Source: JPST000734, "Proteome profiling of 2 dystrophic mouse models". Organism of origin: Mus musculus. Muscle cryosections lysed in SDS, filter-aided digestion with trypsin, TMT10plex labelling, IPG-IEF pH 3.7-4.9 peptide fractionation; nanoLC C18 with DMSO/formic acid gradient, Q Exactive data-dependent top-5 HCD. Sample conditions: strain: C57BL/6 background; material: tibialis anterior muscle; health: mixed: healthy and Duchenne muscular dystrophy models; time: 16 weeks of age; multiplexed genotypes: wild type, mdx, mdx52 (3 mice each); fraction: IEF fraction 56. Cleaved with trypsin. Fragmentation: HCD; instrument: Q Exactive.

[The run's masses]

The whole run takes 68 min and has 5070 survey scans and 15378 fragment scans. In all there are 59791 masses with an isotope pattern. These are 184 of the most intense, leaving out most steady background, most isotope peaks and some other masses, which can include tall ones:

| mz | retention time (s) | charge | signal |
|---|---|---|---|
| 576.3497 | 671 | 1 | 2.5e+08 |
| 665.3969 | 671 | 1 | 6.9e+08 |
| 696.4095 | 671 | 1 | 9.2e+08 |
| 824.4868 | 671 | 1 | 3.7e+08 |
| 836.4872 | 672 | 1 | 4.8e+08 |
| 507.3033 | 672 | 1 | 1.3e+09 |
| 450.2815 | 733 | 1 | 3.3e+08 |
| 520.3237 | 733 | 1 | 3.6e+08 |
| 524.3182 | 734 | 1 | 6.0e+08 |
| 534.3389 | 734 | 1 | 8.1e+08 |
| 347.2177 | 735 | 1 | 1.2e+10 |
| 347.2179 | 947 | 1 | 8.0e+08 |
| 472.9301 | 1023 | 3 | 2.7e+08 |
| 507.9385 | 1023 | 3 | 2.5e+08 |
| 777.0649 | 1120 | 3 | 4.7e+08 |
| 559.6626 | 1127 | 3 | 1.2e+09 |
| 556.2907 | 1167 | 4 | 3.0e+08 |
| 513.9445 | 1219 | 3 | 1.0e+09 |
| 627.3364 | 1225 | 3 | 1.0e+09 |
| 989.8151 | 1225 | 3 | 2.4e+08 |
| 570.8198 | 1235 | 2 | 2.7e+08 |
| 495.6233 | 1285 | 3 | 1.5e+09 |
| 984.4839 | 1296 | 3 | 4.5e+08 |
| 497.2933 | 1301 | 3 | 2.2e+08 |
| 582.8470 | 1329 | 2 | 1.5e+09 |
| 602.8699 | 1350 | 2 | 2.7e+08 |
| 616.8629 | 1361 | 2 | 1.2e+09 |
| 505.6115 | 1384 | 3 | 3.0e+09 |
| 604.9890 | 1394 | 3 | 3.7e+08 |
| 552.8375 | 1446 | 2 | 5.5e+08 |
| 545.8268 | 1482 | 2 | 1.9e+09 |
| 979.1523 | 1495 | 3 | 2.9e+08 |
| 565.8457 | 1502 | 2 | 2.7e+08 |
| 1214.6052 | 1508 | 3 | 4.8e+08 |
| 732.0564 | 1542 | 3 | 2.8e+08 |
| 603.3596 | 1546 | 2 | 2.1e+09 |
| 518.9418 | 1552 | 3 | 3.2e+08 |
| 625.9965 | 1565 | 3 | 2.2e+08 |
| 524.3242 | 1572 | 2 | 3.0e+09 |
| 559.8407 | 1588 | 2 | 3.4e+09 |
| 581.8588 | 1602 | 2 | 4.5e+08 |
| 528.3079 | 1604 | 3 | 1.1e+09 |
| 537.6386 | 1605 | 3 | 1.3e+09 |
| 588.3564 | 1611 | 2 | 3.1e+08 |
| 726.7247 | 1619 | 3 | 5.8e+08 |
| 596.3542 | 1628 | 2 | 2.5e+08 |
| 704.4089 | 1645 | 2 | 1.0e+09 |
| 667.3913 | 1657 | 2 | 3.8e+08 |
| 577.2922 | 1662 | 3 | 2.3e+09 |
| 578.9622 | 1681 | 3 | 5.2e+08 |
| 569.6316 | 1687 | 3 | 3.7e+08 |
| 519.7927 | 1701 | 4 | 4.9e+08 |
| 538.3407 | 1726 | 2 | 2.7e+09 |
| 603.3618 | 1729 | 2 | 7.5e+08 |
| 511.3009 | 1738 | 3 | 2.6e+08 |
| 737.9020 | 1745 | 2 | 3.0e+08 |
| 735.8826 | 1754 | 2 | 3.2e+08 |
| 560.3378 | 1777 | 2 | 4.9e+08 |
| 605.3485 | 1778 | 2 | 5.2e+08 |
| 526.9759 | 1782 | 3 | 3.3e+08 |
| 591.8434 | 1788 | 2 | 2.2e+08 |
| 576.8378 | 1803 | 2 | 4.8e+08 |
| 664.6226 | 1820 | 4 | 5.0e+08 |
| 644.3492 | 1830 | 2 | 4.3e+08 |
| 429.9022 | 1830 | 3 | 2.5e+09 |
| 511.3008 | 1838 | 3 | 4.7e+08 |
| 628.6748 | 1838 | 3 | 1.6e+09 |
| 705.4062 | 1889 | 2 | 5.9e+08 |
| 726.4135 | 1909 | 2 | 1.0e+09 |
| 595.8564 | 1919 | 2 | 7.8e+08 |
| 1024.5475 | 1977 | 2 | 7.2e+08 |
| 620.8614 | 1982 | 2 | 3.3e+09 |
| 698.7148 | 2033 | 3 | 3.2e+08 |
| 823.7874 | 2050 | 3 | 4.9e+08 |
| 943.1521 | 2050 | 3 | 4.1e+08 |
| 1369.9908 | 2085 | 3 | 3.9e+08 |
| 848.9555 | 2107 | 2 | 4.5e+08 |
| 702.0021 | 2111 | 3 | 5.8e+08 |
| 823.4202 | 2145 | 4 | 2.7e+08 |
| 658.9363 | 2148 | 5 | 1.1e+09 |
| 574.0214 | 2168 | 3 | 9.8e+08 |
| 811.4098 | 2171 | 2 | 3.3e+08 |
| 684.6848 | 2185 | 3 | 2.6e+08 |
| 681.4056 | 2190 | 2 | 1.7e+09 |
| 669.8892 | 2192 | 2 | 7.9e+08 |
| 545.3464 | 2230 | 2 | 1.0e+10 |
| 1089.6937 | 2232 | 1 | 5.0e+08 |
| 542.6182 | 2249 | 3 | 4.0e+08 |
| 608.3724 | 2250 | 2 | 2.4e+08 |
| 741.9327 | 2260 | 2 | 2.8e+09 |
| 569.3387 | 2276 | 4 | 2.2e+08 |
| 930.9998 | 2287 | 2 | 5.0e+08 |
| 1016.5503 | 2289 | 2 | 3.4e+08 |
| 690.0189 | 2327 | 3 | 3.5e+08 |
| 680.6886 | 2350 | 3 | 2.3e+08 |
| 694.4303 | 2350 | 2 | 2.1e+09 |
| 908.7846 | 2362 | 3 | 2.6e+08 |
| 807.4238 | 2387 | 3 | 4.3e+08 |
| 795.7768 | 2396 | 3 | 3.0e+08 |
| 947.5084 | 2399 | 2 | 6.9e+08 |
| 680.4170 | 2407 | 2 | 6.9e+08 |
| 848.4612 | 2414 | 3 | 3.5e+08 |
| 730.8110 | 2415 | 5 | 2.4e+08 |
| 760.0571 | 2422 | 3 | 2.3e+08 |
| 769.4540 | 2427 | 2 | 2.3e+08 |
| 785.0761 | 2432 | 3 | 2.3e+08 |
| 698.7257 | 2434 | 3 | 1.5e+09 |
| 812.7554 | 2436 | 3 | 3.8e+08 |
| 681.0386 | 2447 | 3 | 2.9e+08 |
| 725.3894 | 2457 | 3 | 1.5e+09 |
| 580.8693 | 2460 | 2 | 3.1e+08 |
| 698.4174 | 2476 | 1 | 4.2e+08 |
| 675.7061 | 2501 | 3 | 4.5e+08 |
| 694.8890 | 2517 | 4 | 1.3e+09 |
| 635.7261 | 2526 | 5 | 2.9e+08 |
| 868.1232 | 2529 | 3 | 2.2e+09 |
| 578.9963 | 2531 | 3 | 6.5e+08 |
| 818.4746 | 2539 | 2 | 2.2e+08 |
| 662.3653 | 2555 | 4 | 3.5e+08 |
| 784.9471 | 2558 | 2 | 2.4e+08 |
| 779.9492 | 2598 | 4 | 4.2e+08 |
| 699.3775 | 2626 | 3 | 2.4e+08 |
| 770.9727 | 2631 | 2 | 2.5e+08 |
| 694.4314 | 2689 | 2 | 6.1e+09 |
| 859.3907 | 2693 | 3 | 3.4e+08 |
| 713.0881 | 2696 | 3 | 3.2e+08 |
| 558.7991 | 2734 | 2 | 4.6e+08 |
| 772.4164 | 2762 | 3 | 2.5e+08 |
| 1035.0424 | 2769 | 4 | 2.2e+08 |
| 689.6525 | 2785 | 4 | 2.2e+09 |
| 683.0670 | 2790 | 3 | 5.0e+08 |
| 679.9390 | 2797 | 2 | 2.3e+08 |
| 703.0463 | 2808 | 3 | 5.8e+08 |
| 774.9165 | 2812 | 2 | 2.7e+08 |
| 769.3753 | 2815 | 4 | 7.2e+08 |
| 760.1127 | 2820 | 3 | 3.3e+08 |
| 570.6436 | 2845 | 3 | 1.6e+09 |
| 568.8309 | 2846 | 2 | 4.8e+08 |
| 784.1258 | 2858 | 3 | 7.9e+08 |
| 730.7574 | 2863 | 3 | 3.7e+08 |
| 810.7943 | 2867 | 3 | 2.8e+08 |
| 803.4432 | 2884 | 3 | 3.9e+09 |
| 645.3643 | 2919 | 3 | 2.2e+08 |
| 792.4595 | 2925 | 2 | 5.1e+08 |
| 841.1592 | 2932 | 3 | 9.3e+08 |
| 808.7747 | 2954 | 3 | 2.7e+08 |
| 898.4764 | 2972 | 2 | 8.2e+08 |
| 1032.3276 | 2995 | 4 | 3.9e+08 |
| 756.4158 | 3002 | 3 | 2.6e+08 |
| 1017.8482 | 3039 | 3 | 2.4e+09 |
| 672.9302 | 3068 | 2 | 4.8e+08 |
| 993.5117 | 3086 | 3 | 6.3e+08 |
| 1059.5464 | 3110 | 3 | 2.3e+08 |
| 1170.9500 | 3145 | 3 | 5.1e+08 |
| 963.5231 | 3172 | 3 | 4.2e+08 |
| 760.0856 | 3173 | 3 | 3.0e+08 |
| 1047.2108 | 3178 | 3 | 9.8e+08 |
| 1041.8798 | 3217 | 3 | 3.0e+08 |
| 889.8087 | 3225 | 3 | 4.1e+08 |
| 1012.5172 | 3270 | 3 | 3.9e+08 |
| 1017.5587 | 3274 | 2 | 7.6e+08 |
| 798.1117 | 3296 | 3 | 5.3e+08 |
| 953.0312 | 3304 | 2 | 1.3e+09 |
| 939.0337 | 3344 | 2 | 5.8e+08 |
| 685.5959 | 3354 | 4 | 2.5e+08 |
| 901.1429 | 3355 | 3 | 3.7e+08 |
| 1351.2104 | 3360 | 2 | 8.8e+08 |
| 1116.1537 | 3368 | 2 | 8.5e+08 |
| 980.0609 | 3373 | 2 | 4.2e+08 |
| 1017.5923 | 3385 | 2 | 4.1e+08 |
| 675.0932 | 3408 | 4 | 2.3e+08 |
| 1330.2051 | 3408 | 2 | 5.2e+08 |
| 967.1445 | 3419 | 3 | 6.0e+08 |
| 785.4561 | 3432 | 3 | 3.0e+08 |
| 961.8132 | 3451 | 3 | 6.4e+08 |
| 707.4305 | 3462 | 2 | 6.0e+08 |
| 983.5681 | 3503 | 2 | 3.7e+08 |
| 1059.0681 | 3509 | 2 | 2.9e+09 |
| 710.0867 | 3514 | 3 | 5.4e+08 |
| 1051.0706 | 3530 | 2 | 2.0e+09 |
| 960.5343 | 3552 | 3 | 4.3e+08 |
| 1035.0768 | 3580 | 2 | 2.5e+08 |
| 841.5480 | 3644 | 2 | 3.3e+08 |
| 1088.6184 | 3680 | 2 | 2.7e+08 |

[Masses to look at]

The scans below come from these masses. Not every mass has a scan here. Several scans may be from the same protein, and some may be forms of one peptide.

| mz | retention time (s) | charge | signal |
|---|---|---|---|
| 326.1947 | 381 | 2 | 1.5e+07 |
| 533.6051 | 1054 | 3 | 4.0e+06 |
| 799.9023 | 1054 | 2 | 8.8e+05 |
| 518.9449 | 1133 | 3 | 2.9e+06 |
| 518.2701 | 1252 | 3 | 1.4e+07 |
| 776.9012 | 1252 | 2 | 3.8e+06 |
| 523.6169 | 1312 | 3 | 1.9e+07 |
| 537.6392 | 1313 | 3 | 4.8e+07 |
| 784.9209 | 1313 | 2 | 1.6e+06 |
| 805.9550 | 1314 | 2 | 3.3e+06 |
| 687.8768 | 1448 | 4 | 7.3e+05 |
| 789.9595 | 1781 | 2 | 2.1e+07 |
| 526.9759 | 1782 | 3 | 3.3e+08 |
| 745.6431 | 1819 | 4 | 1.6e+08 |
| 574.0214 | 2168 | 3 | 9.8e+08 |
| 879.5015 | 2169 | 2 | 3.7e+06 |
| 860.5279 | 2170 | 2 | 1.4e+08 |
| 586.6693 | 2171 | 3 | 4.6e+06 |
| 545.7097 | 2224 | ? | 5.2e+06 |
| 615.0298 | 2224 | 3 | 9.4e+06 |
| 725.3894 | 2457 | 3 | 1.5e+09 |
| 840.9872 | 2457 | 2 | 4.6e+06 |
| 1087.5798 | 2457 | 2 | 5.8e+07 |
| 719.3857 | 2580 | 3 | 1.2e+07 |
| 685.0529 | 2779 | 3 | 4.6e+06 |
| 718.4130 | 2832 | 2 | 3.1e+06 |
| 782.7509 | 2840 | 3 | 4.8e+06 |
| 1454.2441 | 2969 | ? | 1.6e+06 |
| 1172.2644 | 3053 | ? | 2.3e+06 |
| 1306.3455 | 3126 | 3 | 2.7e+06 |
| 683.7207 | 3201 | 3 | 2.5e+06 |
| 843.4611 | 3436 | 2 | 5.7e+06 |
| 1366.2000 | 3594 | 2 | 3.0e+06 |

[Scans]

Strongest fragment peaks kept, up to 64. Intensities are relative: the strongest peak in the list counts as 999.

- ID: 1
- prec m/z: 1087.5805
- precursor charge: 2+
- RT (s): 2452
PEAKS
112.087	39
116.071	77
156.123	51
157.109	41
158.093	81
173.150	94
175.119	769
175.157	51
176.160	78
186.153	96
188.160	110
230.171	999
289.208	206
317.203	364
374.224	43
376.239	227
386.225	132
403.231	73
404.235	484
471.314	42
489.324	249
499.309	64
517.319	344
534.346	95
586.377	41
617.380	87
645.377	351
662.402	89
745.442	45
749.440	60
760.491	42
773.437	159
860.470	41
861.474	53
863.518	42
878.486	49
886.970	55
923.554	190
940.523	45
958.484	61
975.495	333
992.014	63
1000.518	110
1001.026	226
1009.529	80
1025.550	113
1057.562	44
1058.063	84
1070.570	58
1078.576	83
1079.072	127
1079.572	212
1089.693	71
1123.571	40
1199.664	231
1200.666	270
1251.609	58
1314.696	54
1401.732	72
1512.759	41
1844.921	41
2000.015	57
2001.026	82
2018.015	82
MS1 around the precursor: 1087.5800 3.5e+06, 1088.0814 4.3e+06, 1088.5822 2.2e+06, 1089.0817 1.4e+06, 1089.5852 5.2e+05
Explained peaks: 175.119 -> y1, 403.231 -> y3, 760.491 -> y4, 923.554 -> y5, 1199.664 -> y7, 1314.696 -> y8, 1401.732 -> y9, 317.203 -> b1, 404.235 -> b2, 517.319 -> b3, 645.377 -> b4, 773.437 -> b5, 860.470 -> b6, 975.495 -> b7, 1251.609 -> b9, 1000.518 -> b13++, 157.109 -> y1-H2O, 158.093 -> y1-NH3, 1512.759 -> y10-NH3, 386.225 -> b2-H2O, 499.309 -> b3-H2O, 992.014 -> b13-NH3++, 289.208 -> a1, 376.239 -> a2, 489.324 -> a3, 617.380 -> a4, 745.442 -> a5, 1078.576 -> prec-H2O++, 1079.072 -> prec-NH3++, 586.377 -> int K(+229.16)LD, 749.440 -> int YK(+229.16)LD, 112.087 -> Imm-R-NH3, 230.171 -> cleaved tag, 1001.026 -> b13++ M+1, 1079.572 -> prec-NH3++ M+1, 1200.666 -> y7 M+1
Proposed sequence: (+229.16)-SSLQQSDFEYK(+229.16)LDR, 0.99
Protein: Nebulin (Neb, A0A571BF58)

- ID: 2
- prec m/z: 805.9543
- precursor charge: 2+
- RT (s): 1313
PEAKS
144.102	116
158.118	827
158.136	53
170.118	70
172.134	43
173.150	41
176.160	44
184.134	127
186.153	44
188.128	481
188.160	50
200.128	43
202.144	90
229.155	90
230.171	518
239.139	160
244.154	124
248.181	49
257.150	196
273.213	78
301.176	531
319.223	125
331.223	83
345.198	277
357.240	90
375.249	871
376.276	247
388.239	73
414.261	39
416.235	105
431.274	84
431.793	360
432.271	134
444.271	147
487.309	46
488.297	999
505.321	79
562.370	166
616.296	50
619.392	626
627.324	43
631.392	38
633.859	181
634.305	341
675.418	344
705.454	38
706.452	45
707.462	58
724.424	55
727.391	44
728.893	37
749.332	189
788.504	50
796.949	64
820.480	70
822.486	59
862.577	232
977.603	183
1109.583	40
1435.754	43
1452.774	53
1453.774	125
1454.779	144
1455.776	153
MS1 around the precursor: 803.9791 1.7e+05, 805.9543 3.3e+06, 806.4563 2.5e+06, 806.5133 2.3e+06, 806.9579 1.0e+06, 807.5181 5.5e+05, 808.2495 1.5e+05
Explained peaks: 376.276 -> y1, 505.321 -> y2, 862.577 -> y3, 977.603 -> y4, 633.859 -> y6++, 345.198 -> b1, 416.235 -> b2, 634.305 -> b3, 749.332 -> b4, 487.309 -> y2-H2O, 488.297 -> y2-NH3, 616.296 -> b3-H2O, 388.239 -> a2, 796.949 -> prec-H2O++, 230.171 -> cleaved tag
Proposed sequence: (+229.16)-DAW(+31.99)DK(+229.16)EK(+229.16), 0.90
Protein: Nebulin (Neb, A0A571BF58)

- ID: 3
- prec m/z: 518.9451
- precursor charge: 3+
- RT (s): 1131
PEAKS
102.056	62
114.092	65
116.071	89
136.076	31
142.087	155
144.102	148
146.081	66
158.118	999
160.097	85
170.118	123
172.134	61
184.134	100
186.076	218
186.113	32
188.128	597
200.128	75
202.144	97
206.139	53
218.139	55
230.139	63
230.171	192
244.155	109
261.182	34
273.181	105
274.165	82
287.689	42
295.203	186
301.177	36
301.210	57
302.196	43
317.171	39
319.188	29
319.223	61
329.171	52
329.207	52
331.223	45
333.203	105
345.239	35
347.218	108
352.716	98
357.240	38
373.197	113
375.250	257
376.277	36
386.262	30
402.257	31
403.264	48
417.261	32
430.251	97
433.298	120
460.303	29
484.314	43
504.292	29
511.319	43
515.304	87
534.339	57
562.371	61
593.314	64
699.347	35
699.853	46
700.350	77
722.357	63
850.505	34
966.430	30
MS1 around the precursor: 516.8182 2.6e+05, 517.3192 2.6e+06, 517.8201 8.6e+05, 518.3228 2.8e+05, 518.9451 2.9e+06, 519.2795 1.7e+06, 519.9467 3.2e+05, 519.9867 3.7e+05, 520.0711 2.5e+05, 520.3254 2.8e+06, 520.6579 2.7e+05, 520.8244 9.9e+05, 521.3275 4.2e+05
Explained peaks: 376.277 -> y1, 433.298 -> y2, 295.203 -> y3++, 352.716 -> y4++, 301.210 -> b1, 430.251 -> b2, 593.314 -> b3, 722.357 -> b4, 966.430 -> b6, 402.257 -> a2, 102.056 -> Imm-E, 136.076 -> Imm-Y, 230.171 -> cleaved tag
Proposed sequence: (+229.16)-AEYEEDRGK(+229.16), 0.90
Protein: Nebulin (Neb, A0A571BF58)

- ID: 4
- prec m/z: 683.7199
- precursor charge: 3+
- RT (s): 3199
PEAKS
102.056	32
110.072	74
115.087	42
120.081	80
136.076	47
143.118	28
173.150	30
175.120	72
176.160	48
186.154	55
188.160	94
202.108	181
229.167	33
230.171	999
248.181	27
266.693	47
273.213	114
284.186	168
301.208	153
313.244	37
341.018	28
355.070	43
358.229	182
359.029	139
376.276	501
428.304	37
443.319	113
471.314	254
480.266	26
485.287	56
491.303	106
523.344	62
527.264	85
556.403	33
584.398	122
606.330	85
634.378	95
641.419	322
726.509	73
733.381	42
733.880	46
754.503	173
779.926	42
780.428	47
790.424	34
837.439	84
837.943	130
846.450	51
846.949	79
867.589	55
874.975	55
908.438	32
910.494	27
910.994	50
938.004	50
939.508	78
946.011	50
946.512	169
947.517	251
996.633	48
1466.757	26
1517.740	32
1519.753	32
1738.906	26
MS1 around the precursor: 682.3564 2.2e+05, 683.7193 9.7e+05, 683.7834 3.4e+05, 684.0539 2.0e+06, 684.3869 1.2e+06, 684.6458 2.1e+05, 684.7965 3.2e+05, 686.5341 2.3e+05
Explained peaks: 376.276 -> y1, 301.208 -> b1, 358.229 -> b2, 471.314 -> b3, 584.398 -> b4, 641.419 -> b5, 754.503 -> b6, 867.589 -> b7, 996.633 -> b8, 273.213 -> a1, 443.319 -> a3, 556.403 -> a4, 726.509 -> a6, 102.056 -> Imm-E, 230.171 -> cleaved tag
Proposed sequence: (+229.16)-AGLLGLLEEM(+15.99)RDEK(+229.16) selected as M+1, 0.35; or other, 0.65
Protein: Myosin-8 (Myh8, P13542), if the peptide is right

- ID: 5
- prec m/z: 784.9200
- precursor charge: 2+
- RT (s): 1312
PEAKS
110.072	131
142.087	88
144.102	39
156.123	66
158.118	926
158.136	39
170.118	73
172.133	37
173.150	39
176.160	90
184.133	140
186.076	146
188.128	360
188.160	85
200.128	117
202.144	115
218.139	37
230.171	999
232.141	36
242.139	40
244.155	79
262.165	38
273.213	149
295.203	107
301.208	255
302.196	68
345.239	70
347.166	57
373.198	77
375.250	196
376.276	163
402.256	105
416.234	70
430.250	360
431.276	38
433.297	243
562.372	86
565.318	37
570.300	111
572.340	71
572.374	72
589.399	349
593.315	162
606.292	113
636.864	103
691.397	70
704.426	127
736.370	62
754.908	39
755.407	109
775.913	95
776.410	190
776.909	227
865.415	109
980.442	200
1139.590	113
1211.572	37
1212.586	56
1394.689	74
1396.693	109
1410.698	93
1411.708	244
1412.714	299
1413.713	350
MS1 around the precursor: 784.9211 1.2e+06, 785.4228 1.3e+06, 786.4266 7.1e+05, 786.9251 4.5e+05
Compared with scan 3, the neutral mass is about 14.01 Da heavier. The peaks in common include scan 3's b1, b2, b3, y1 and y2. Moved by the same mass: scan 3's b4 to 736.370, b6 to 980.442.
Explained peaks: 376.276 -> y1, 433.297 -> y2, 589.399 -> y3, 704.426 -> y4, 1139.590 -> y7, 570.300 -> y7++, 301.208 -> b1, 430.250 -> b2, 593.315 -> b3, 736.370 -> b4, 865.415 -> b5, 980.442 -> b6, 572.374 -> y3-NH3, 273.213 -> a1, 402.256 -> a2, 565.318 -> a3, 775.913 -> prec-H2O++, 776.410 -> prec-NH3++, 230.171 -> cleaved tag, 776.909 -> prec-NH3++ M+1
Proposed sequence: (+229.16)-AEYE(+14.02)EDRGK(+229.16), 0.85; or other, 0.15
Protein: Nebulin (Neb, A0A571BF58)

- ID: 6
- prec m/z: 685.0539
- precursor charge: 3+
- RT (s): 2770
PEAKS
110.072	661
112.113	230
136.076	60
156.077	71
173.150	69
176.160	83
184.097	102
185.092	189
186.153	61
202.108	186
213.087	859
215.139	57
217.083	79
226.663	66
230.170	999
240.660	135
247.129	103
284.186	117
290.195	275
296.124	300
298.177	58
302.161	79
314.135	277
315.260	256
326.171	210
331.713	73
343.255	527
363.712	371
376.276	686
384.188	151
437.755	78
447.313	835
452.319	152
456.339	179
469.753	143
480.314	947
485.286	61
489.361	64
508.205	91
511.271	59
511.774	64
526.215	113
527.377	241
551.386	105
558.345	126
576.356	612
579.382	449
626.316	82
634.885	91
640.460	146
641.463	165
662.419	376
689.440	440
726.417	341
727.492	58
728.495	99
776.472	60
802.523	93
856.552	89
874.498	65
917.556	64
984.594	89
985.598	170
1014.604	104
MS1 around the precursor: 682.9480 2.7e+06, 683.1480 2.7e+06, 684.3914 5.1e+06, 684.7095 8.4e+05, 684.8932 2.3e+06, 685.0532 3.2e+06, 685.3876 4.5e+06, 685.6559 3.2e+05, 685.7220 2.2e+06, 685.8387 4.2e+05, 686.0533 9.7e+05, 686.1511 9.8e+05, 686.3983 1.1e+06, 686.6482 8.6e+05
Explained peaks: 376.276 -> y1, 447.313 -> y2, 576.356 -> y3, 689.440 -> y4, 802.523 -> y5, 917.556 -> y6, 1014.604 -> y7, 343.255 -> b1, 480.314 -> b2, 240.660 -> b2++, 579.382 -> b3, 290.195 -> b3++, 726.417 -> b4, 363.712 -> b4++, 469.753 -> b6++, 626.316 -> b9++, 558.345 -> y3-H2O, 662.419 -> b4-CH4SO, 874.498 -> b6-CH4SO, 511.271 -> b7-H2O++, 315.260 -> a1, 452.319 -> a2, 551.386 -> a3, 185.092 -> int PD-CO, 213.087 -> int PD, 217.083 -> int DT, 296.124 -> int PDT-H2O, 314.135 -> int PDT, 326.171 -> int PDI, 526.215 -> int PDTPD, 110.072 -> Imm-H, 230.170 -> cleaved tag, 511.774 -> b7-H2O++ M+1
Proposed sequence: (+229.16)-IHVM(+15.99)PDTPDILQ(+0.98)AK(+229.16), 0.99
Protein: Nebulin (Neb, A0A571BF58)

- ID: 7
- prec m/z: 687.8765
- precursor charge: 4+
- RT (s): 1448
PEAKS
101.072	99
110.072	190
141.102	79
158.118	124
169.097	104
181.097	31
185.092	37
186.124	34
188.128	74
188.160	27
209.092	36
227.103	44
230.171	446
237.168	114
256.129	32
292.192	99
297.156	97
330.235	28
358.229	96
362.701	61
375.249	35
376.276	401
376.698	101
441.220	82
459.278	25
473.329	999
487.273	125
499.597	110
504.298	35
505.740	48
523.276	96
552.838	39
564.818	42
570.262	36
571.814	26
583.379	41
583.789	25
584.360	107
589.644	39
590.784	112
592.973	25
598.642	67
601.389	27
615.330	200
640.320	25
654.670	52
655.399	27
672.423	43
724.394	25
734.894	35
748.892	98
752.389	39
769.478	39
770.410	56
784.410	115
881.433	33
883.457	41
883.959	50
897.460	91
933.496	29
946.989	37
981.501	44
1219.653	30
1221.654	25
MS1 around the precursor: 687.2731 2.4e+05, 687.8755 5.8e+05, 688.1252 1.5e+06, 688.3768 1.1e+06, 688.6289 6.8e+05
Explained peaks: 376.276 -> y1, 473.329 -> y2, 237.168 -> y2++, 601.389 -> y3, 672.423 -> y4, 769.478 -> y5, 358.229 -> b1, 487.273 -> b2, 615.330 -> b3, 752.389 -> b4, 376.698 -> b4++, 881.433 -> b5, 441.220 -> b5++, 505.740 -> b6++, 570.262 -> b7++, 748.892 -> b8++, 499.597 -> b8+++, 784.410 -> b9++, 523.276 -> b9+++, 897.460 -> b11++, 598.642 -> b11+++, 946.989 -> b12++, 583.379 -> y3-H2O, 584.360 -> y3-NH3, 655.399 -> y4-NH3, 981.501 -> b13-H2O++, 330.235 -> a1, 459.278 -> a2, 724.394 -> a4, 141.102 -> int AP-CO, 169.097 -> int AP, 185.092 -> int SP, 209.092 -> int PE-H2O, 227.103 -> int PE, 256.129 -> int SPA, 297.156 -> int PAQ, 101.072 -> Imm-Q, 110.072 -> Imm-H, 230.171 -> cleaved tag
Proposed sequence: (+229.16)-QEQHEEEK(+229.16)APEVSPAQPK(+229.16), 0.99
Protein: Protein PRRC2C (Prrc2c, Q3TLH4)

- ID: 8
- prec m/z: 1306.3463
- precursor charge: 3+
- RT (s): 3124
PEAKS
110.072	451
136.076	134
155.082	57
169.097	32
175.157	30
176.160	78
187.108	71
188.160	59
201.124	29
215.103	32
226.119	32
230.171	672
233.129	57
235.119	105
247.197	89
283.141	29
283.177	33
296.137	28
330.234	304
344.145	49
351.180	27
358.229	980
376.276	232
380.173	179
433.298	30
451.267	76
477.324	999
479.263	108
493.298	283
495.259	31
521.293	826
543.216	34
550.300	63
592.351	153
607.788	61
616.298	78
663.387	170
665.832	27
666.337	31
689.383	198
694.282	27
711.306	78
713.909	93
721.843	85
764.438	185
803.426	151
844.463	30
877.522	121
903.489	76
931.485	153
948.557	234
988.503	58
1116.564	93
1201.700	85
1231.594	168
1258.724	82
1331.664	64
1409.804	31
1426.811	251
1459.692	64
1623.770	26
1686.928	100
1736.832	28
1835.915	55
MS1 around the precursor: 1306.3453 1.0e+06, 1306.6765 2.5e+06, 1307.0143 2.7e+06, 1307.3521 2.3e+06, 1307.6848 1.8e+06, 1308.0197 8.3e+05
Explained peaks: 376.276 -> y1, 477.324 -> y2, 592.351 -> y3, 663.387 -> y4, 764.438 -> y5, 877.522 -> y6, 948.557 -> y7, 1201.700 -> y10, 1258.724 -> y11, 1426.811 -> y13, 713.909 -> y13++, 1686.928 -> y15, 358.229 -> b1, 521.293 -> b2, 689.383 -> b4, 803.426 -> b5, 931.485 -> b6, 988.503 -> b7, 1116.564 -> b8, 1231.594 -> b9, 1459.692 -> b11, 903.489 -> y16-H2O++, 330.234 -> a1, 493.298 -> a2, 155.082 -> int GP, 169.097 -> int PA, 187.108 -> int DV-CO, 201.124 -> int VT, 215.103 -> int DV, 226.119 -> int PAG, 235.119 -> int HP, 283.141 -> int PAN, 296.137 -> int GTH, 344.145 -> int DVE, 479.263 -> int PAGPGV, 110.072 -> Imm-H, 136.076 -> Imm-Y, 230.171 -> cleaved tag
Proposed sequence: (+229.16)-QYPANQGQDVEYLVTGTHPYPAGPGVALTADTK(+229.16), 0.99
Protein: Pleiotropic regulator 1 (Plrg1, Q922V4)

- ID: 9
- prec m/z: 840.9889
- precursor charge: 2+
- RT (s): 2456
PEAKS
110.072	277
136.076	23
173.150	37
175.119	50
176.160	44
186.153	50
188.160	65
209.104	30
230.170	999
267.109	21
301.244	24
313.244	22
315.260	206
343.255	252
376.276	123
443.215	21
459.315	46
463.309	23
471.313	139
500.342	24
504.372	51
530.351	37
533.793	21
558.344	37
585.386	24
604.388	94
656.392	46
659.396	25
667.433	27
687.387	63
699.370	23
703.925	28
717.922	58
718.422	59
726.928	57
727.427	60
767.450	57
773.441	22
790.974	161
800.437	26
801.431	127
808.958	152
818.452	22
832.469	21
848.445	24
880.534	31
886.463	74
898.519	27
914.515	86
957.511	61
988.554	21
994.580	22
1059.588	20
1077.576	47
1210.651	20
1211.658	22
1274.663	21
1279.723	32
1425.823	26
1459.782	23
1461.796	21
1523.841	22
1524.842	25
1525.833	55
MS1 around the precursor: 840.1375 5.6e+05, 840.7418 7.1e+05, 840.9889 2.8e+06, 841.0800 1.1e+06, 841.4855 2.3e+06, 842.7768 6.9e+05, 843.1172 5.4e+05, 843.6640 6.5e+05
Explained peaks: 376.276 -> y1, 604.388 -> y2, 767.450 -> y3, 880.534 -> y4, 994.580 -> y5, 1210.651 -> y7, 343.255 -> b1, 471.313 -> b2, 558.344 -> b3, 687.387 -> b4, 801.431 -> b5, 914.515 -> b6, 1077.576 -> b7, 315.260 -> a1, 530.351 -> a3, 659.396 -> a4, 773.441 -> a5, 832.469 -> prec-NH3++, 136.076 -> Imm-Y, 230.170 -> cleaved tag, 1211.658 -> y7 M+1
Proposed sequence: (+229.16)-LQSENLYK(+100.02)K(+229.16), 0.90
Protein: Nebulin (Neb, A0A571BF58)

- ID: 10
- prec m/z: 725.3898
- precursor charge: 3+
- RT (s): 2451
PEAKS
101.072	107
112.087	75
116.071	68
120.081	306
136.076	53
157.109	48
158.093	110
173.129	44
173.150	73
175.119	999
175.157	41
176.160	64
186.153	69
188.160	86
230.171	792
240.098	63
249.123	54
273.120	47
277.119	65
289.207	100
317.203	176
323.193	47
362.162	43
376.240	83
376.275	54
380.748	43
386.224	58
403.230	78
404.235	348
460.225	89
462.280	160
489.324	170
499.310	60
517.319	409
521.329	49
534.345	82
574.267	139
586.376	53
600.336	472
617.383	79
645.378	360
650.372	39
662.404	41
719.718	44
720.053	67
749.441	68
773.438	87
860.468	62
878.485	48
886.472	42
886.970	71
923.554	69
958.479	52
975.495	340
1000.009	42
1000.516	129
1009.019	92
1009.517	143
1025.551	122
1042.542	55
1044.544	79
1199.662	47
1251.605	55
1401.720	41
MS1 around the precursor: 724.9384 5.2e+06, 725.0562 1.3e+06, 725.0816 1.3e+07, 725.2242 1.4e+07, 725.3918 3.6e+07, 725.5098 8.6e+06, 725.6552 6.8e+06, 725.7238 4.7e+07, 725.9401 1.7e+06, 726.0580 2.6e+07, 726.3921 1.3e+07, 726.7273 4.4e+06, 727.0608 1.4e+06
The same neutral mass as scan 1, at another charge and at about the same time. Shared peaks include scan 1's b7, b9, b13++, y1, y3, y5, y7 and y9.
Explained peaks: 175.119 -> y1, 403.230 -> y3, 380.748 -> y4++, 923.554 -> y5, 462.280 -> y5++, 1199.662 -> y7, 600.336 -> y7++, 1401.720 -> y9, 317.203 -> b1, 404.235 -> b2, 517.319 -> b3, 645.378 -> b4, 773.438 -> b5, 860.468 -> b6, 975.495 -> b7, 1251.605 -> b9, 886.472 -> b11++, 1000.516 -> b13++, 157.109 -> y1-H2O, 158.093 -> y1-NH3, 273.120 -> y2-NH3, 386.224 -> b2-H2O, 499.310 -> b3-H2O, 289.207 -> a1, 376.240 -> a2, 489.324 -> a3, 617.383 -> a4, 719.718 -> prec-NH3+++, 249.123 -> int FE-CO, 277.119 -> int FE, 521.329 -> int YK(+229.16), 586.376 -> int K(+229.16)LD, 650.372 -> int EYK(+229.16), 749.441 -> int YK(+229.16)LD, 101.072 -> Imm-Q, 112.087 -> Imm-R-NH3, 120.081 -> Imm-F, 136.076 -> Imm-Y, 230.171 -> cleaved tag, 720.053 -> prec-NH3+++ M+1, 886.970 -> b11++ M+1
Proposed sequence: (+229.16)-SSLQQSDFEYK(+229.16)LDR, 0.99
Protein: Nebulin (Neb, A0A571BF58)

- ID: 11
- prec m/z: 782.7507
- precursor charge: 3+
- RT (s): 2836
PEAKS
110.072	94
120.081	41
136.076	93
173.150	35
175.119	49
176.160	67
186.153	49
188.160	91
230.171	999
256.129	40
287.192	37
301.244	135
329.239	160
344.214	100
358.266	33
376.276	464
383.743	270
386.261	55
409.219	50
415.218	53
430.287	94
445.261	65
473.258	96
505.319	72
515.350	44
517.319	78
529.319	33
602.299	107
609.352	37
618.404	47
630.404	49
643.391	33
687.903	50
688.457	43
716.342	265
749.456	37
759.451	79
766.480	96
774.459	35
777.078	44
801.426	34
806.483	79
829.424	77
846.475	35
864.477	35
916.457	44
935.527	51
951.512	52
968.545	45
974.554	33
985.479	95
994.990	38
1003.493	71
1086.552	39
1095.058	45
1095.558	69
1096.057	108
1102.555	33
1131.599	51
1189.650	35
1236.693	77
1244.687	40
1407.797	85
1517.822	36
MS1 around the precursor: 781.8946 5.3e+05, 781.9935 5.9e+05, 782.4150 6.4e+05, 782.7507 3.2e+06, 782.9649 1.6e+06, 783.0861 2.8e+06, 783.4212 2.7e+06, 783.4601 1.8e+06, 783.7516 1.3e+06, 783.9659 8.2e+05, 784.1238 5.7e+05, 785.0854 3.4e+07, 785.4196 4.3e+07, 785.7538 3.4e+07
Explained peaks: 376.276 -> y1, 766.480 -> y4, 383.743 -> y4++, 968.545 -> y6, 1131.599 -> y7, 1244.687 -> y8, 1517.822 -> y11, 344.214 -> b1, 473.258 -> b2, 602.299 -> b3, 716.342 -> b4, 829.424 -> b5, 916.457 -> b6, 1003.493 -> b7, 1102.555 -> b8, 358.266 -> y1-H2O, 515.350 -> y2-NH3, 749.456 -> y4-NH3, 864.477 -> y5-NH3, 951.512 -> y6-NH3, 985.479 -> b7-H2O, 445.261 -> a2, 801.426 -> a5, 777.078 -> prec-NH3+++, 120.081 -> Imm-F, 136.076 -> Imm-Y, 230.171 -> cleaved tag
Proposed sequence: (+229.16)-NQ(+0.98)ENISSVLYSDSFRK(+229.16), 0.90; or (+229.16)-N(+0.98)QENISSVLYSDSFRK(+229.16), 0.10
Too few site-determining ions to place the modification firmly.
Protein: Nebulin (Neb, A0A571BF58)

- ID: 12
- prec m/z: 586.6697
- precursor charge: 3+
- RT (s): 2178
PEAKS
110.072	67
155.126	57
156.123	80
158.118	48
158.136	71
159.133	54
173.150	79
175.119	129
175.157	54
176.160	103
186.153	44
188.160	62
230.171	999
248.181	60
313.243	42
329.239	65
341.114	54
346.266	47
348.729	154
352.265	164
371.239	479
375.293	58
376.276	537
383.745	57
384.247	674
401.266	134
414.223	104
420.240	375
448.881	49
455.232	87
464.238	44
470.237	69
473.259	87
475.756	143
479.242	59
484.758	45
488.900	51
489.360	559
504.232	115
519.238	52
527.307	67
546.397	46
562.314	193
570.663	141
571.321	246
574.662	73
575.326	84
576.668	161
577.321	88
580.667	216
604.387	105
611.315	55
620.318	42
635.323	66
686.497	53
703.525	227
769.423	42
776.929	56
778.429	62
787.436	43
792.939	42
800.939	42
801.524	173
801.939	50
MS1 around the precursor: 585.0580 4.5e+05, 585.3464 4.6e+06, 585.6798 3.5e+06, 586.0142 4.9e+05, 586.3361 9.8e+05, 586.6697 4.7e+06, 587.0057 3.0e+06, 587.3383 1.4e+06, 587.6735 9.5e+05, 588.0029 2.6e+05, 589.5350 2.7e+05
Explained peaks: 376.276 -> y1, 489.360 -> y2, 604.387 -> y3, 479.242 -> y6++, 329.239 -> b1, 686.497 -> b2, 801.524 -> b3, 401.266 -> b3++, 484.758 -> b4++, 635.323 -> b7++, 470.237 -> y6-H2O++, 475.756 -> b4-H2O++, 580.667 -> prec-H2O+++, 230.171 -> cleaved tag
Proposed sequence: (+229.16)-VK(+229.16)DEVSDLK(+229.16), carrying a calcium ion in place of two protons (+37.947 Da) at an undetermined site, 0.90
Protein: Nebulin (Neb, A0A571BF58)

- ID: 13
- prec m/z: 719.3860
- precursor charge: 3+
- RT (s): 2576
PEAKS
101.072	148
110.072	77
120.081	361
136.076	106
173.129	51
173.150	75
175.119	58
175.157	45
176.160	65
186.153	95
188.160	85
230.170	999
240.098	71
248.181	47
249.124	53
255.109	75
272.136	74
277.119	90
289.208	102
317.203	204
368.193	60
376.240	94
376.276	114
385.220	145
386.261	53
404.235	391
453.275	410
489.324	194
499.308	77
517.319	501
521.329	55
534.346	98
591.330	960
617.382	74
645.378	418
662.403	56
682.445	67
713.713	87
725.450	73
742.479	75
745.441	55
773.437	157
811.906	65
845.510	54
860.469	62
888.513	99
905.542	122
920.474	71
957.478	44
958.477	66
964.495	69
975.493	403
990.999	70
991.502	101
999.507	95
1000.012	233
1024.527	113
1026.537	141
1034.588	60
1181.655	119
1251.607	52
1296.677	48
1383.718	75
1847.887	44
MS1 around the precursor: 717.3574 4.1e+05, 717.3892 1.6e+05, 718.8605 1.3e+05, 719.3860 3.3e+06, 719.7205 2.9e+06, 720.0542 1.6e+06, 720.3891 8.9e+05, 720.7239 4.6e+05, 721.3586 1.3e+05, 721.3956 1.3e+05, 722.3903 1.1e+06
Compared with scan 1, this peptide measures about 18.01 Da lighter. The peaks in common include that scan's b2, b3, b4, b5, b6, b7, b9 and y1. Moved by the same mass: scan 1's y3 to 385.220, y4 to 742.479, y5 to 905.542, y7 to 1181.655, y8 to 1296.677.
Explained peaks: 175.119 -> y1, 272.136 -> y2, 385.220 -> y3, 742.479 -> y4, 905.542 -> y5, 453.275 -> y5++, 1034.588 -> y6, 1181.655 -> y7, 591.330 -> y7++, 1296.677 -> y8, 1383.718 -> y9, 920.474 -> y13++, 317.203 -> b1, 404.235 -> b2, 517.319 -> b3, 645.378 -> b4, 773.437 -> b5, 860.469 -> b6, 975.493 -> b7, 1251.607 -> b9, 255.109 -> y2-NH3, 368.193 -> y3-NH3, 725.450 -> y4-NH3, 888.513 -> y5-NH3, 811.906 -> y11-NH3++, 499.308 -> b3-H2O, 957.478 -> b7-H2O, 958.477 -> b7-NH3, 289.208 -> a1, 376.240 -> a2, 489.324 -> a3, 617.382 -> a4, 745.441 -> a5, 713.713 -> prec-NH3+++, 249.124 -> int FE-CO, 277.119 -> int FE, 521.329 -> int YK(+229.16), 101.072 -> Imm-Q, 120.081 -> Imm-F, 136.076 -> Imm-Y, 230.170 -> cleaved tag
Proposed sequence: (+229.16)-SSLQQSDFEYK(+229.16)LD(-18.01)R, 0.90
Protein: Nebulin (Neb, A0A571BF58)

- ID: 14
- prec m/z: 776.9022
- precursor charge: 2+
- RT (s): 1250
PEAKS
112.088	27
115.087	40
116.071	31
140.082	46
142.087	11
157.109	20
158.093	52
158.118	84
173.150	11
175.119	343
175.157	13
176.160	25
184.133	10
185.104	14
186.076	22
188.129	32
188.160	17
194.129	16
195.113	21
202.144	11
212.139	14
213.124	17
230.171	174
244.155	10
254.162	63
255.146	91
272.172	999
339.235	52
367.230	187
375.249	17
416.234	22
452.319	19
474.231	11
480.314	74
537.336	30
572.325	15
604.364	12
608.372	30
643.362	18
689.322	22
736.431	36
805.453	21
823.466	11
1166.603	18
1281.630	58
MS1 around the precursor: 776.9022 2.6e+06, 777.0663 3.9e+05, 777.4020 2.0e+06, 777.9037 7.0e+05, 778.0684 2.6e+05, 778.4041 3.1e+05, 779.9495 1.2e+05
Explained peaks: 175.119 -> y1, 272.172 -> y2, 367.230 -> b1, 480.314 -> b2, 537.336 -> b3, 608.372 -> b4, 736.431 -> b5, 823.466 -> b6, 1166.603 -> b9, 1281.630 -> b10, 157.109 -> y1-H2O, 158.093 -> y1-NH3, 254.162 -> y2-H2O, 255.146 -> y2-NH3, 805.453 -> b6-H2O, 339.235 -> a1, 452.319 -> a2, 112.088 -> Imm-R-NH3, 230.171 -> cleaved tag
Proposed sequence: (+229.16)-HIGAQSVEDDPR, 0.99
Protein: Nebulin (Neb, A0A571BF58)

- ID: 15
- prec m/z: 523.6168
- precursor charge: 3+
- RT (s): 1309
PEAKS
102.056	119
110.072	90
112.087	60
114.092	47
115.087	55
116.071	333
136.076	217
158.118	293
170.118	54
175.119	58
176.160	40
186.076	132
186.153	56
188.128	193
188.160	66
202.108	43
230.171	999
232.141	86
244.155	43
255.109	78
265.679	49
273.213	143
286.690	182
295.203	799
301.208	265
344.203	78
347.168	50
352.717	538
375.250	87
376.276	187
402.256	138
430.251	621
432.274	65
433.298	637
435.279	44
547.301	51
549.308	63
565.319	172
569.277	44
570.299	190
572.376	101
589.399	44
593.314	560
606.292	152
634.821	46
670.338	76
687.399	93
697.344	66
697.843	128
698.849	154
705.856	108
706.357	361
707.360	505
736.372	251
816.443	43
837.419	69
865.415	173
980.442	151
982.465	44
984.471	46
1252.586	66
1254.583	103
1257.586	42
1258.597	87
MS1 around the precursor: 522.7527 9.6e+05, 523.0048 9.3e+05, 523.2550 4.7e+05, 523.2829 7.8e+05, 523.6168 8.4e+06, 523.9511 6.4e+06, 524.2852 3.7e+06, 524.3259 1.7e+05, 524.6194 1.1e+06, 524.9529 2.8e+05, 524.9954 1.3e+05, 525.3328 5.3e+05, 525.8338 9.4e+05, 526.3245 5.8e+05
The same neutral mass as scan 5, in a different charge state and at about the same time. Recurring here: scan 5's b3, b4, b5, b6, y1, y2, y3 and y7++.
Explained peaks: 376.276 -> y1, 433.298 -> y2, 589.399 -> y3, 295.203 -> y3++, 352.717 -> y4++, 570.299 -> y7++, 634.821 -> y8++, 301.208 -> b1, 430.251 -> b2, 593.314 -> b3, 736.372 -> b4, 865.415 -> b5, 980.442 -> b6, 572.376 -> y3-NH3, 286.690 -> y3-NH3++, 687.399 -> y4-NH3, 344.203 -> y4-NH3++, 816.443 -> y5-NH3, 273.213 -> a1, 402.256 -> a2, 565.319 -> a3, 837.419 -> a5, 102.056 -> Imm-E, 112.087 -> Imm-R-NH3, 136.076 -> Imm-Y, 230.171 -> cleaved tag
Proposed sequence: (+229.16)-AEYE(+14.02)EDRGK(+229.16), 0.90
Protein: Nebulin (Neb, A0A571BF58)

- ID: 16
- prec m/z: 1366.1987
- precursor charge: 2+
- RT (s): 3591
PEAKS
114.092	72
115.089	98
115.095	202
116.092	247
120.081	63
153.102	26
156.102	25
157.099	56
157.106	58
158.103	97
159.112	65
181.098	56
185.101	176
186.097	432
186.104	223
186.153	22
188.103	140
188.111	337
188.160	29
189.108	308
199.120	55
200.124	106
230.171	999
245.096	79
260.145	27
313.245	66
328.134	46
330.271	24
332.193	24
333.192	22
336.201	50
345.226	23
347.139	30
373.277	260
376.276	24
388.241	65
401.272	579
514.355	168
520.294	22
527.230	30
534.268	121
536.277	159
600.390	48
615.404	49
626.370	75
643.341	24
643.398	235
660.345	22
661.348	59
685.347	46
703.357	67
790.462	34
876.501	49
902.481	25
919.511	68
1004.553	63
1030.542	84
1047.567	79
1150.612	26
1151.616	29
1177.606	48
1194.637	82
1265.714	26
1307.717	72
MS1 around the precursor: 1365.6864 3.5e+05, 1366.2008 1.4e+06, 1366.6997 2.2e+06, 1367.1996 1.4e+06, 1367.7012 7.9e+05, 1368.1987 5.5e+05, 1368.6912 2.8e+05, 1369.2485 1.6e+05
Explained peaks: no assignments
Proposed sequence: none found

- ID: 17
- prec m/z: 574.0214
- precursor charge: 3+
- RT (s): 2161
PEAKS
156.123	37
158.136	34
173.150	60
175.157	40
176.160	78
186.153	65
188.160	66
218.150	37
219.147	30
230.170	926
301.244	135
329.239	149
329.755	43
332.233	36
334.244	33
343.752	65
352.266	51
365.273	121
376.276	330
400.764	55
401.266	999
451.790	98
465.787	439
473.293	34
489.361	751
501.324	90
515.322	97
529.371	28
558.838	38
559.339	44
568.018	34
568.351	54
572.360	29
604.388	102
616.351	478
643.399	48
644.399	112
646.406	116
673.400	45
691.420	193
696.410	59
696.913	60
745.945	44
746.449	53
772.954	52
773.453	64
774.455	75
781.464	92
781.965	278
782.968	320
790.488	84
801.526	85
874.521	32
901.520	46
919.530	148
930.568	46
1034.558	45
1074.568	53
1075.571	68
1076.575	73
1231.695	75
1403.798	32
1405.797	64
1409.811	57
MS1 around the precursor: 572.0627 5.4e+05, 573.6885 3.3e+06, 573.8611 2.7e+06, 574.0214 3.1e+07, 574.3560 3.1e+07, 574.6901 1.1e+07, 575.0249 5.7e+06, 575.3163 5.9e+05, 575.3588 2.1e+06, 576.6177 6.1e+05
Compared with scan 12, the neutral mass is about 37.94 Da lighter. Shared peaks include scan 12's b1, b3, b3++, y1, y2 and y3. Moved by the same mass, divided by the ion's charge: scan 12's b4++ to 465.787, b7++ to 616.351.
Explained peaks: 376.276 -> y1, 489.361 -> y2, 604.388 -> y3, 691.420 -> y4, 790.488 -> y5, 919.530 -> y6, 1034.558 -> y7, 696.410 -> y8++, 329.239 -> b1, 343.752 -> b2++, 801.526 -> b3, 401.266 -> b3++, 930.568 -> b4, 465.787 -> b4++, 515.322 -> b5++, 558.838 -> b6++, 1231.695 -> b7, 616.351 -> b7++, 901.520 -> y6-H2O, 301.244 -> a1, 568.018 -> prec-H2O+++, 568.351 -> prec-NH3+++, 473.293 -> int K(+229.16)D, 230.170 -> cleaved tag, 559.339 -> b6++ M+1, 696.913 -> y8++ M+1
Proposed sequence: (+229.16)-VK(+229.16)DEVSDLK(+229.16), 0.99
Protein: Nebulin (Neb, A0A571BF58)

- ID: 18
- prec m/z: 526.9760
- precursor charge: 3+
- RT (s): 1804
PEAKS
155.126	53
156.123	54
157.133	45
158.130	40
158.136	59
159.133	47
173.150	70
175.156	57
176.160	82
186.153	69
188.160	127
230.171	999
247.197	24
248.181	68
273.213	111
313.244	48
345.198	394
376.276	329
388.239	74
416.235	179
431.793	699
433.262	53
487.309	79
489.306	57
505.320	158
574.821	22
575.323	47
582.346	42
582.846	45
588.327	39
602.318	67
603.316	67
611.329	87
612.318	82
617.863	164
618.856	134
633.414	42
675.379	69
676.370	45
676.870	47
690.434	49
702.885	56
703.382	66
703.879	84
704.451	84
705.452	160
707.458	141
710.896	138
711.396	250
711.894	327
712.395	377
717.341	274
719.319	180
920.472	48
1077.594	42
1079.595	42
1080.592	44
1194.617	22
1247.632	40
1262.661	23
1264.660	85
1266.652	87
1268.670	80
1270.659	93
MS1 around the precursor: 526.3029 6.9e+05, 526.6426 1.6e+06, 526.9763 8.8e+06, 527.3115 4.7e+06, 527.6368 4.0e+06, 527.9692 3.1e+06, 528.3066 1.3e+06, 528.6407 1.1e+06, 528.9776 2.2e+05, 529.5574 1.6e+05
Compared with scan 2, this peptide measures about 31.99 Da lighter. Shared peaks include that scan's b1, b2, y1 and y2. Moved by the same mass, divided by the ion's charge: scan 2's b3 to 602.318, b4 to 717.341, y6++ to 617.863.
Explained peaks: 376.276 -> y1, 505.320 -> y2, 431.793 -> y3++, 489.306 -> y4++, 582.346 -> y5++, 617.863 -> y6++, 345.198 -> b1, 416.235 -> b2, 602.318 -> b3, 717.341 -> b4, 487.309 -> y2-H2O, 388.239 -> a2, 230.171 -> cleaved tag, 582.846 -> y5++ M+1
Proposed sequence: (+229.16)-DAWDK(+229.16)EK(+229.16), 0.99
Protein: Nebulin (Neb, A0A571BF58)

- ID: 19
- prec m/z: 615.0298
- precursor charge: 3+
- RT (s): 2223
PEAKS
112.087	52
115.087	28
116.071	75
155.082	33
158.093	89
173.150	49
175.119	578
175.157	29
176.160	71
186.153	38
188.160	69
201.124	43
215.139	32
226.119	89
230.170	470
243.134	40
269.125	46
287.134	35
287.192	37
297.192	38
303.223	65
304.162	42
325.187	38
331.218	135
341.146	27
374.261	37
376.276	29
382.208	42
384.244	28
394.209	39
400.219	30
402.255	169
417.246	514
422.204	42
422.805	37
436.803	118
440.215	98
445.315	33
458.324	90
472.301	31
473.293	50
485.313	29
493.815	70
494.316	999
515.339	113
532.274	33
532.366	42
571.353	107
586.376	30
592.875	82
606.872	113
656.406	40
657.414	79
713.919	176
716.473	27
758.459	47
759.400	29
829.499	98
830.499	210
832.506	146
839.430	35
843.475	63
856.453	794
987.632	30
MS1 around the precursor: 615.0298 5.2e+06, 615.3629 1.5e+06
Explained peaks: 175.119 -> y1, 304.162 -> y2, 417.246 -> y3, 532.274 -> y4, 759.400 -> y7, 856.453 -> y8, 331.218 -> b1, 402.255 -> b2, 515.339 -> b3, 436.803 -> b4++, 987.632 -> b5, 494.316 -> b5++, 571.353 -> b7++, 606.872 -> b8++, 656.406 -> b9++, 713.919 -> b10++, 158.093 -> y1-NH3, 287.134 -> y2-NH3, 400.219 -> y3-NH3, 839.430 -> y8-NH3, 384.244 -> b2-H2O, 485.313 -> b5-H2O++, 303.223 -> a1, 374.261 -> a2, 155.082 -> int PG, 215.139 -> int LE-CO, 226.119 -> int PGA, 243.134 -> int LE, 325.187 -> int PGAV, 341.146 -> int DPGA, 440.215 -> int PGAVD, 473.293 -> int K(+229.16)D, 586.376 -> int LK(+229.16)D, 657.414 -> int ALK(+229.16)D, 112.087 -> Imm-R-NH3, 230.170 -> cleaved tag
Proposed sequence: (+229.16)-TALK(+229.16)DPGAVDLER, 0.99
Protein: MIF4G domain-containing protein (Mif4gd, Q3UBZ5)

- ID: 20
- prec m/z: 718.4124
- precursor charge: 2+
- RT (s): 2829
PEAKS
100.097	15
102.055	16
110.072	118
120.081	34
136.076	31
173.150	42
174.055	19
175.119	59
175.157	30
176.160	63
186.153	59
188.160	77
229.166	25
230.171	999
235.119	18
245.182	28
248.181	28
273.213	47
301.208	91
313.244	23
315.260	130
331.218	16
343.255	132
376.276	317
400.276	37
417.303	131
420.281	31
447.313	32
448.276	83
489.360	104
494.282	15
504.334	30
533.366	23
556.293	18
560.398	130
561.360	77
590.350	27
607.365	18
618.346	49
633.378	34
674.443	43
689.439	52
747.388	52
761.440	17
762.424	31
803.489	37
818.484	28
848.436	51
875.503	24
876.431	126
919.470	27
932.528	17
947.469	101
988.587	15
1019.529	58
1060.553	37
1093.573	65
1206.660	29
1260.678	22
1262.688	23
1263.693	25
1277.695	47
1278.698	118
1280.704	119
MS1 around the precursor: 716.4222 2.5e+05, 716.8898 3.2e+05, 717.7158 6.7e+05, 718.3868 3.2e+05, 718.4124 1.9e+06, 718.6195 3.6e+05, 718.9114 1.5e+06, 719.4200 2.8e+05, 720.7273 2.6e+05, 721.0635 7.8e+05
Explained peaks: 376.276 -> y1, 489.360 -> y2, 560.398 -> y3, 689.439 -> y4, 818.484 -> y5, 1093.573 -> y7, 343.255 -> b1, 400.276 -> b2, 618.346 -> b3, 747.388 -> b4, 876.431 -> b5, 947.469 -> b6, 1060.553 -> b7, 1019.529 -> y6-NH3, 315.260 -> a1, 590.350 -> a3, 848.436 -> a5, 919.470 -> a6, 102.055 -> Imm-E, 230.171 -> cleaved tag
Proposed sequence: (+229.16)-LGW(+31.99)EEALK(+229.16), 0.90
Protein: Nebulin (Neb, A0A571BF58)

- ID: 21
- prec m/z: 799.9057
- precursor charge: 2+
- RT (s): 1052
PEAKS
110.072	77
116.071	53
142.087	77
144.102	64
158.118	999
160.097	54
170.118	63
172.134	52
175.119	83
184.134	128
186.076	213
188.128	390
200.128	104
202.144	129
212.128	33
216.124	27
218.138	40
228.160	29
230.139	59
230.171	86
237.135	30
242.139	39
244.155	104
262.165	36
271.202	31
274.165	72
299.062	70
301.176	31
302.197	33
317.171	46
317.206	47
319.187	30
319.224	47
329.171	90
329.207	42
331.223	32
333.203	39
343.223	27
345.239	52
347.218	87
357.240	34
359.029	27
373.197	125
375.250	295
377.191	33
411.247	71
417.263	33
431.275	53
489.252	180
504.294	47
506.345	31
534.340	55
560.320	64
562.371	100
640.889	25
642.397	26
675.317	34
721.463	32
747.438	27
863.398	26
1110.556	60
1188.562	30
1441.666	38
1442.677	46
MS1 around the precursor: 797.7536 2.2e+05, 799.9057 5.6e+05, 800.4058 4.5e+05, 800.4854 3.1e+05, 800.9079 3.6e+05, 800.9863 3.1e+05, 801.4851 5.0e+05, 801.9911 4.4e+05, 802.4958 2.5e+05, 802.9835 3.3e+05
Explained peaks: 175.119 -> y1, 411.247 -> y3, 1110.556 -> y10, 317.206 -> b1, 489.252 -> b3, 675.317 -> b5, 863.398 -> b7, 1188.562 -> b10, 110.072 -> Imm-H, 230.171 -> cleaved tag
Proposed sequence: (+229.16)-SGDGESTPVEHVR, 0.90
Protein: Cytoplasmic FMR1-interacting protein 1 (Cyfip1, Q7TMB8)

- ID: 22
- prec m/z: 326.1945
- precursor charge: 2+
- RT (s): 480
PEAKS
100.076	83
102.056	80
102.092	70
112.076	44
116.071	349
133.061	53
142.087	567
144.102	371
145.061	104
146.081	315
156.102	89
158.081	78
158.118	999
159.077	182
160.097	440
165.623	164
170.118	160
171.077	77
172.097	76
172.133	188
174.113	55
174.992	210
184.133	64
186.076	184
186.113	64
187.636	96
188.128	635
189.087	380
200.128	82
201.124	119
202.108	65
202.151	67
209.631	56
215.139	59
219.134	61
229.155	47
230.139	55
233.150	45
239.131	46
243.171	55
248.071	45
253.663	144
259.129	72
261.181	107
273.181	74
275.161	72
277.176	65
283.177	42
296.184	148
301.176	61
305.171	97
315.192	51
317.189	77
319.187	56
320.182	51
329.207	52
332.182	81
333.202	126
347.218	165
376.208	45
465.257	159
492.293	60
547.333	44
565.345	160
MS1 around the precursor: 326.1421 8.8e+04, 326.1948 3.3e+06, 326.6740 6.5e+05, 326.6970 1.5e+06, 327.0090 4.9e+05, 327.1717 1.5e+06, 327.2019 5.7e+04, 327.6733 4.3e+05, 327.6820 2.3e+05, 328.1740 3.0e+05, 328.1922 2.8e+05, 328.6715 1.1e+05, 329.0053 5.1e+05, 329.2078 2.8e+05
Explained peaks: no assignments
Proposed sequence: no peptide assigned

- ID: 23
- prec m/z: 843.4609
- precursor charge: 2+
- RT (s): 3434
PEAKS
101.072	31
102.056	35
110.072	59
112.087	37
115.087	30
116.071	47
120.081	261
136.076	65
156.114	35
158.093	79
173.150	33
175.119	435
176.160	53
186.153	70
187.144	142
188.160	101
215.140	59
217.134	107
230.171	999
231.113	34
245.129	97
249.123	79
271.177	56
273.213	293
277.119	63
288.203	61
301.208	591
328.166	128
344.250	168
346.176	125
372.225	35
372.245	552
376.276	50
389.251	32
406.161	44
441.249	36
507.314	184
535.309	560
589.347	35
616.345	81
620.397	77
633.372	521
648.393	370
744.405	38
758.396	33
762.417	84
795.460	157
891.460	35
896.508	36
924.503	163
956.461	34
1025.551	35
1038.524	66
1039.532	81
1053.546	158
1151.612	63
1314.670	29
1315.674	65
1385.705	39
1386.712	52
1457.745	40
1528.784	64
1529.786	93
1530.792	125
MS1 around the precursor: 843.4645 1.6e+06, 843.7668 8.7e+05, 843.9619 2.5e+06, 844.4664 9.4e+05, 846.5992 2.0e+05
Explained peaks: 175.119 -> y1, 288.203 -> y2, 389.251 -> y3, 633.372 -> y5, 762.417 -> y6, 891.460 -> y7, 1038.524 -> y8, 1151.612 -> y9, 1314.670 -> y10, 1385.705 -> y11, 301.208 -> b1, 372.245 -> b2, 535.309 -> b3, 648.393 -> b4, 795.460 -> b5, 924.503 -> b6, 1053.546 -> b7, 158.093 -> y1-NH3, 271.177 -> y2-NH3, 372.225 -> y3-NH3, 616.345 -> y5-NH3, 744.405 -> y6-H2O, 273.213 -> a1, 344.250 -> a2, 507.314 -> a3, 620.397 -> a4, 896.508 -> a6, 1025.551 -> a7, 187.144 -> int TI-CO, 215.140 -> int TI, 217.134 -> int PF-CO, 231.113 -> int FT-H2O, 245.129 -> int PF, 249.123 -> int FT, 277.119 -> int FE, 328.166 -> int PFT-H2O, 346.176 -> int PFT, 406.161 -> int FEE, 102.056 -> Imm-E, 112.087 -> Imm-R-NH3, 120.081 -> Imm-F, 136.076 -> Imm-Y, 230.171 -> cleaved tag, 1039.532 -> y8 M+1, 1386.712 -> y11 M+1
Proposed sequence: (+229.16)-AAYIFEEPFTIR, 0.99
Protein: ATP-dependent 6-phosphofructokinase, muscle type (Pfkm, P47857)

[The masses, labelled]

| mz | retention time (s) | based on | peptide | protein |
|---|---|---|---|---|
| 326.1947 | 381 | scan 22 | unknown | - |
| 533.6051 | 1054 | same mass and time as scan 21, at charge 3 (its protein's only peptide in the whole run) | (+229.16)-SGDGESTPVEHVR | Cyfip1 (rests on one peptide) |
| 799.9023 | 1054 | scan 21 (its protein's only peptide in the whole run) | (+229.16)-SGDGESTPVEHVR | Cyfip1 (rests on one peptide) |
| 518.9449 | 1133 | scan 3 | (+229.16)-AEYEEDRGK(+229.16) | Neb |
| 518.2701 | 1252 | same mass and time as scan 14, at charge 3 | (+229.16)-HIGAQSVEDDPR | Neb |
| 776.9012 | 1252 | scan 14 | (+229.16)-HIGAQSVEDDPR | Neb |
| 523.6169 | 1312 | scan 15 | (+229.16)-AEYE(+14.02)EDRGK(+229.16) | Neb |
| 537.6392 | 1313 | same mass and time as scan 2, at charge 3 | (+229.16)-DAW(+31.99)DK(+229.16)EK(+229.16) | Neb |
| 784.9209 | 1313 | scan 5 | (+229.16)-AEYE(+14.02)EDRGK(+229.16) | Neb |
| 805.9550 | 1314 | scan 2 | (+229.16)-DAW(+31.99)DK(+229.16)EK(+229.16) | Neb |
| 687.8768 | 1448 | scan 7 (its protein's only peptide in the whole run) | (+229.16)-QEQHEEEK(+229.16)APEVSPAQPK(+229.16) | Prrc2c (rests on one peptide) |
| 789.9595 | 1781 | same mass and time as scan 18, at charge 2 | (+229.16)-DAWDK(+229.16)EK(+229.16) | Neb |
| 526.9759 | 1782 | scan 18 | (+229.16)-DAWDK(+229.16)EK(+229.16) | Neb |
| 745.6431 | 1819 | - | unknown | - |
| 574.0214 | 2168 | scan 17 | (+229.16)-VK(+229.16)DEVSDLK(+229.16) | Neb |
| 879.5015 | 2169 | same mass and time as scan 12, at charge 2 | (+229.16)-VK(+229.16)DEVSDLK(+229.16) with a calcium ion in place of two protons (+37.947 Da) (unlocalised) | Neb |
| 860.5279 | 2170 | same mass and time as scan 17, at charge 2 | (+229.16)-VK(+229.16)DEVSDLK(+229.16) | Neb |
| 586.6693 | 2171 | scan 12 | (+229.16)-VK(+229.16)DEVSDLK(+229.16) + a calcium ion in place of two protons (+37.947 Da) (site open) | Neb |
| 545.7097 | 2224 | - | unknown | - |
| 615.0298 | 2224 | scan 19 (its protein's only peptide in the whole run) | (+229.16)-TALK(+229.16)DPGAVDLER | Mif4gd (rests on one peptide) |
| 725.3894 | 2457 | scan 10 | (+229.16)-SSLQQSDFEYK(+229.16)LDR | Neb |
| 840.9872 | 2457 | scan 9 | (+229.16)-LQSENLYK(+100.02)K(+229.16) | Neb |
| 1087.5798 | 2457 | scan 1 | (+229.16)-SSLQQSDFEYK(+229.16)LDR | Neb |
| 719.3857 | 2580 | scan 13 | (+229.16)-SSLQQSDFEYK(+229.16)LD(-18.01)R | Neb |
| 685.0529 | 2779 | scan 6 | (+229.16)-IHVM(+15.99)PDTPDILQ(+0.98)AK(+229.16) | Neb |
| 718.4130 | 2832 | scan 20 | (+229.16)-LGW(+31.99)EEALK(+229.16) | Neb |
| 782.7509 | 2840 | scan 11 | (+229.16)-NQ(+0.98)ENISSVLYSDSFRK(+229.16) (site uncertain) | Neb |
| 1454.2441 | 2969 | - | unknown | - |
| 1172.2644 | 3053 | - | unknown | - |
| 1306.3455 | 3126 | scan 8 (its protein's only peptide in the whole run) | (+229.16)-QYPANQGQDVEYLVTGTHPYPAGPGVALTADTK(+229.16) | Plrg1 (rests on one peptide) |
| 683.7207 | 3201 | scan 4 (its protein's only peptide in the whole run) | (+229.16)-AGLLGLLEEM(+15.99)RDEK(+229.16) selected as M+1 (only a guess) | Myh8, if the peptide is right (rests on one peptide) |
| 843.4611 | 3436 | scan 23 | (+229.16)-AAYIFEEPFTIR | Pfkm |
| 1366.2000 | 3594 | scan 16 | unknown | - |

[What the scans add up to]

- Scans 1, 2, 3, 5, 6, 9, 10, 11, 12, 13, 14, 15, 17, 18 and 20: 9 peptides of Nebulin (Neb, A0A571BF58). These scans cover residues 455-463, 2243-2256, 2269-2276, 4015-4026, 4421-4427, 5668-5676, 6262-6270, 6332-6345 and 7245-7260 of its 7523 residues.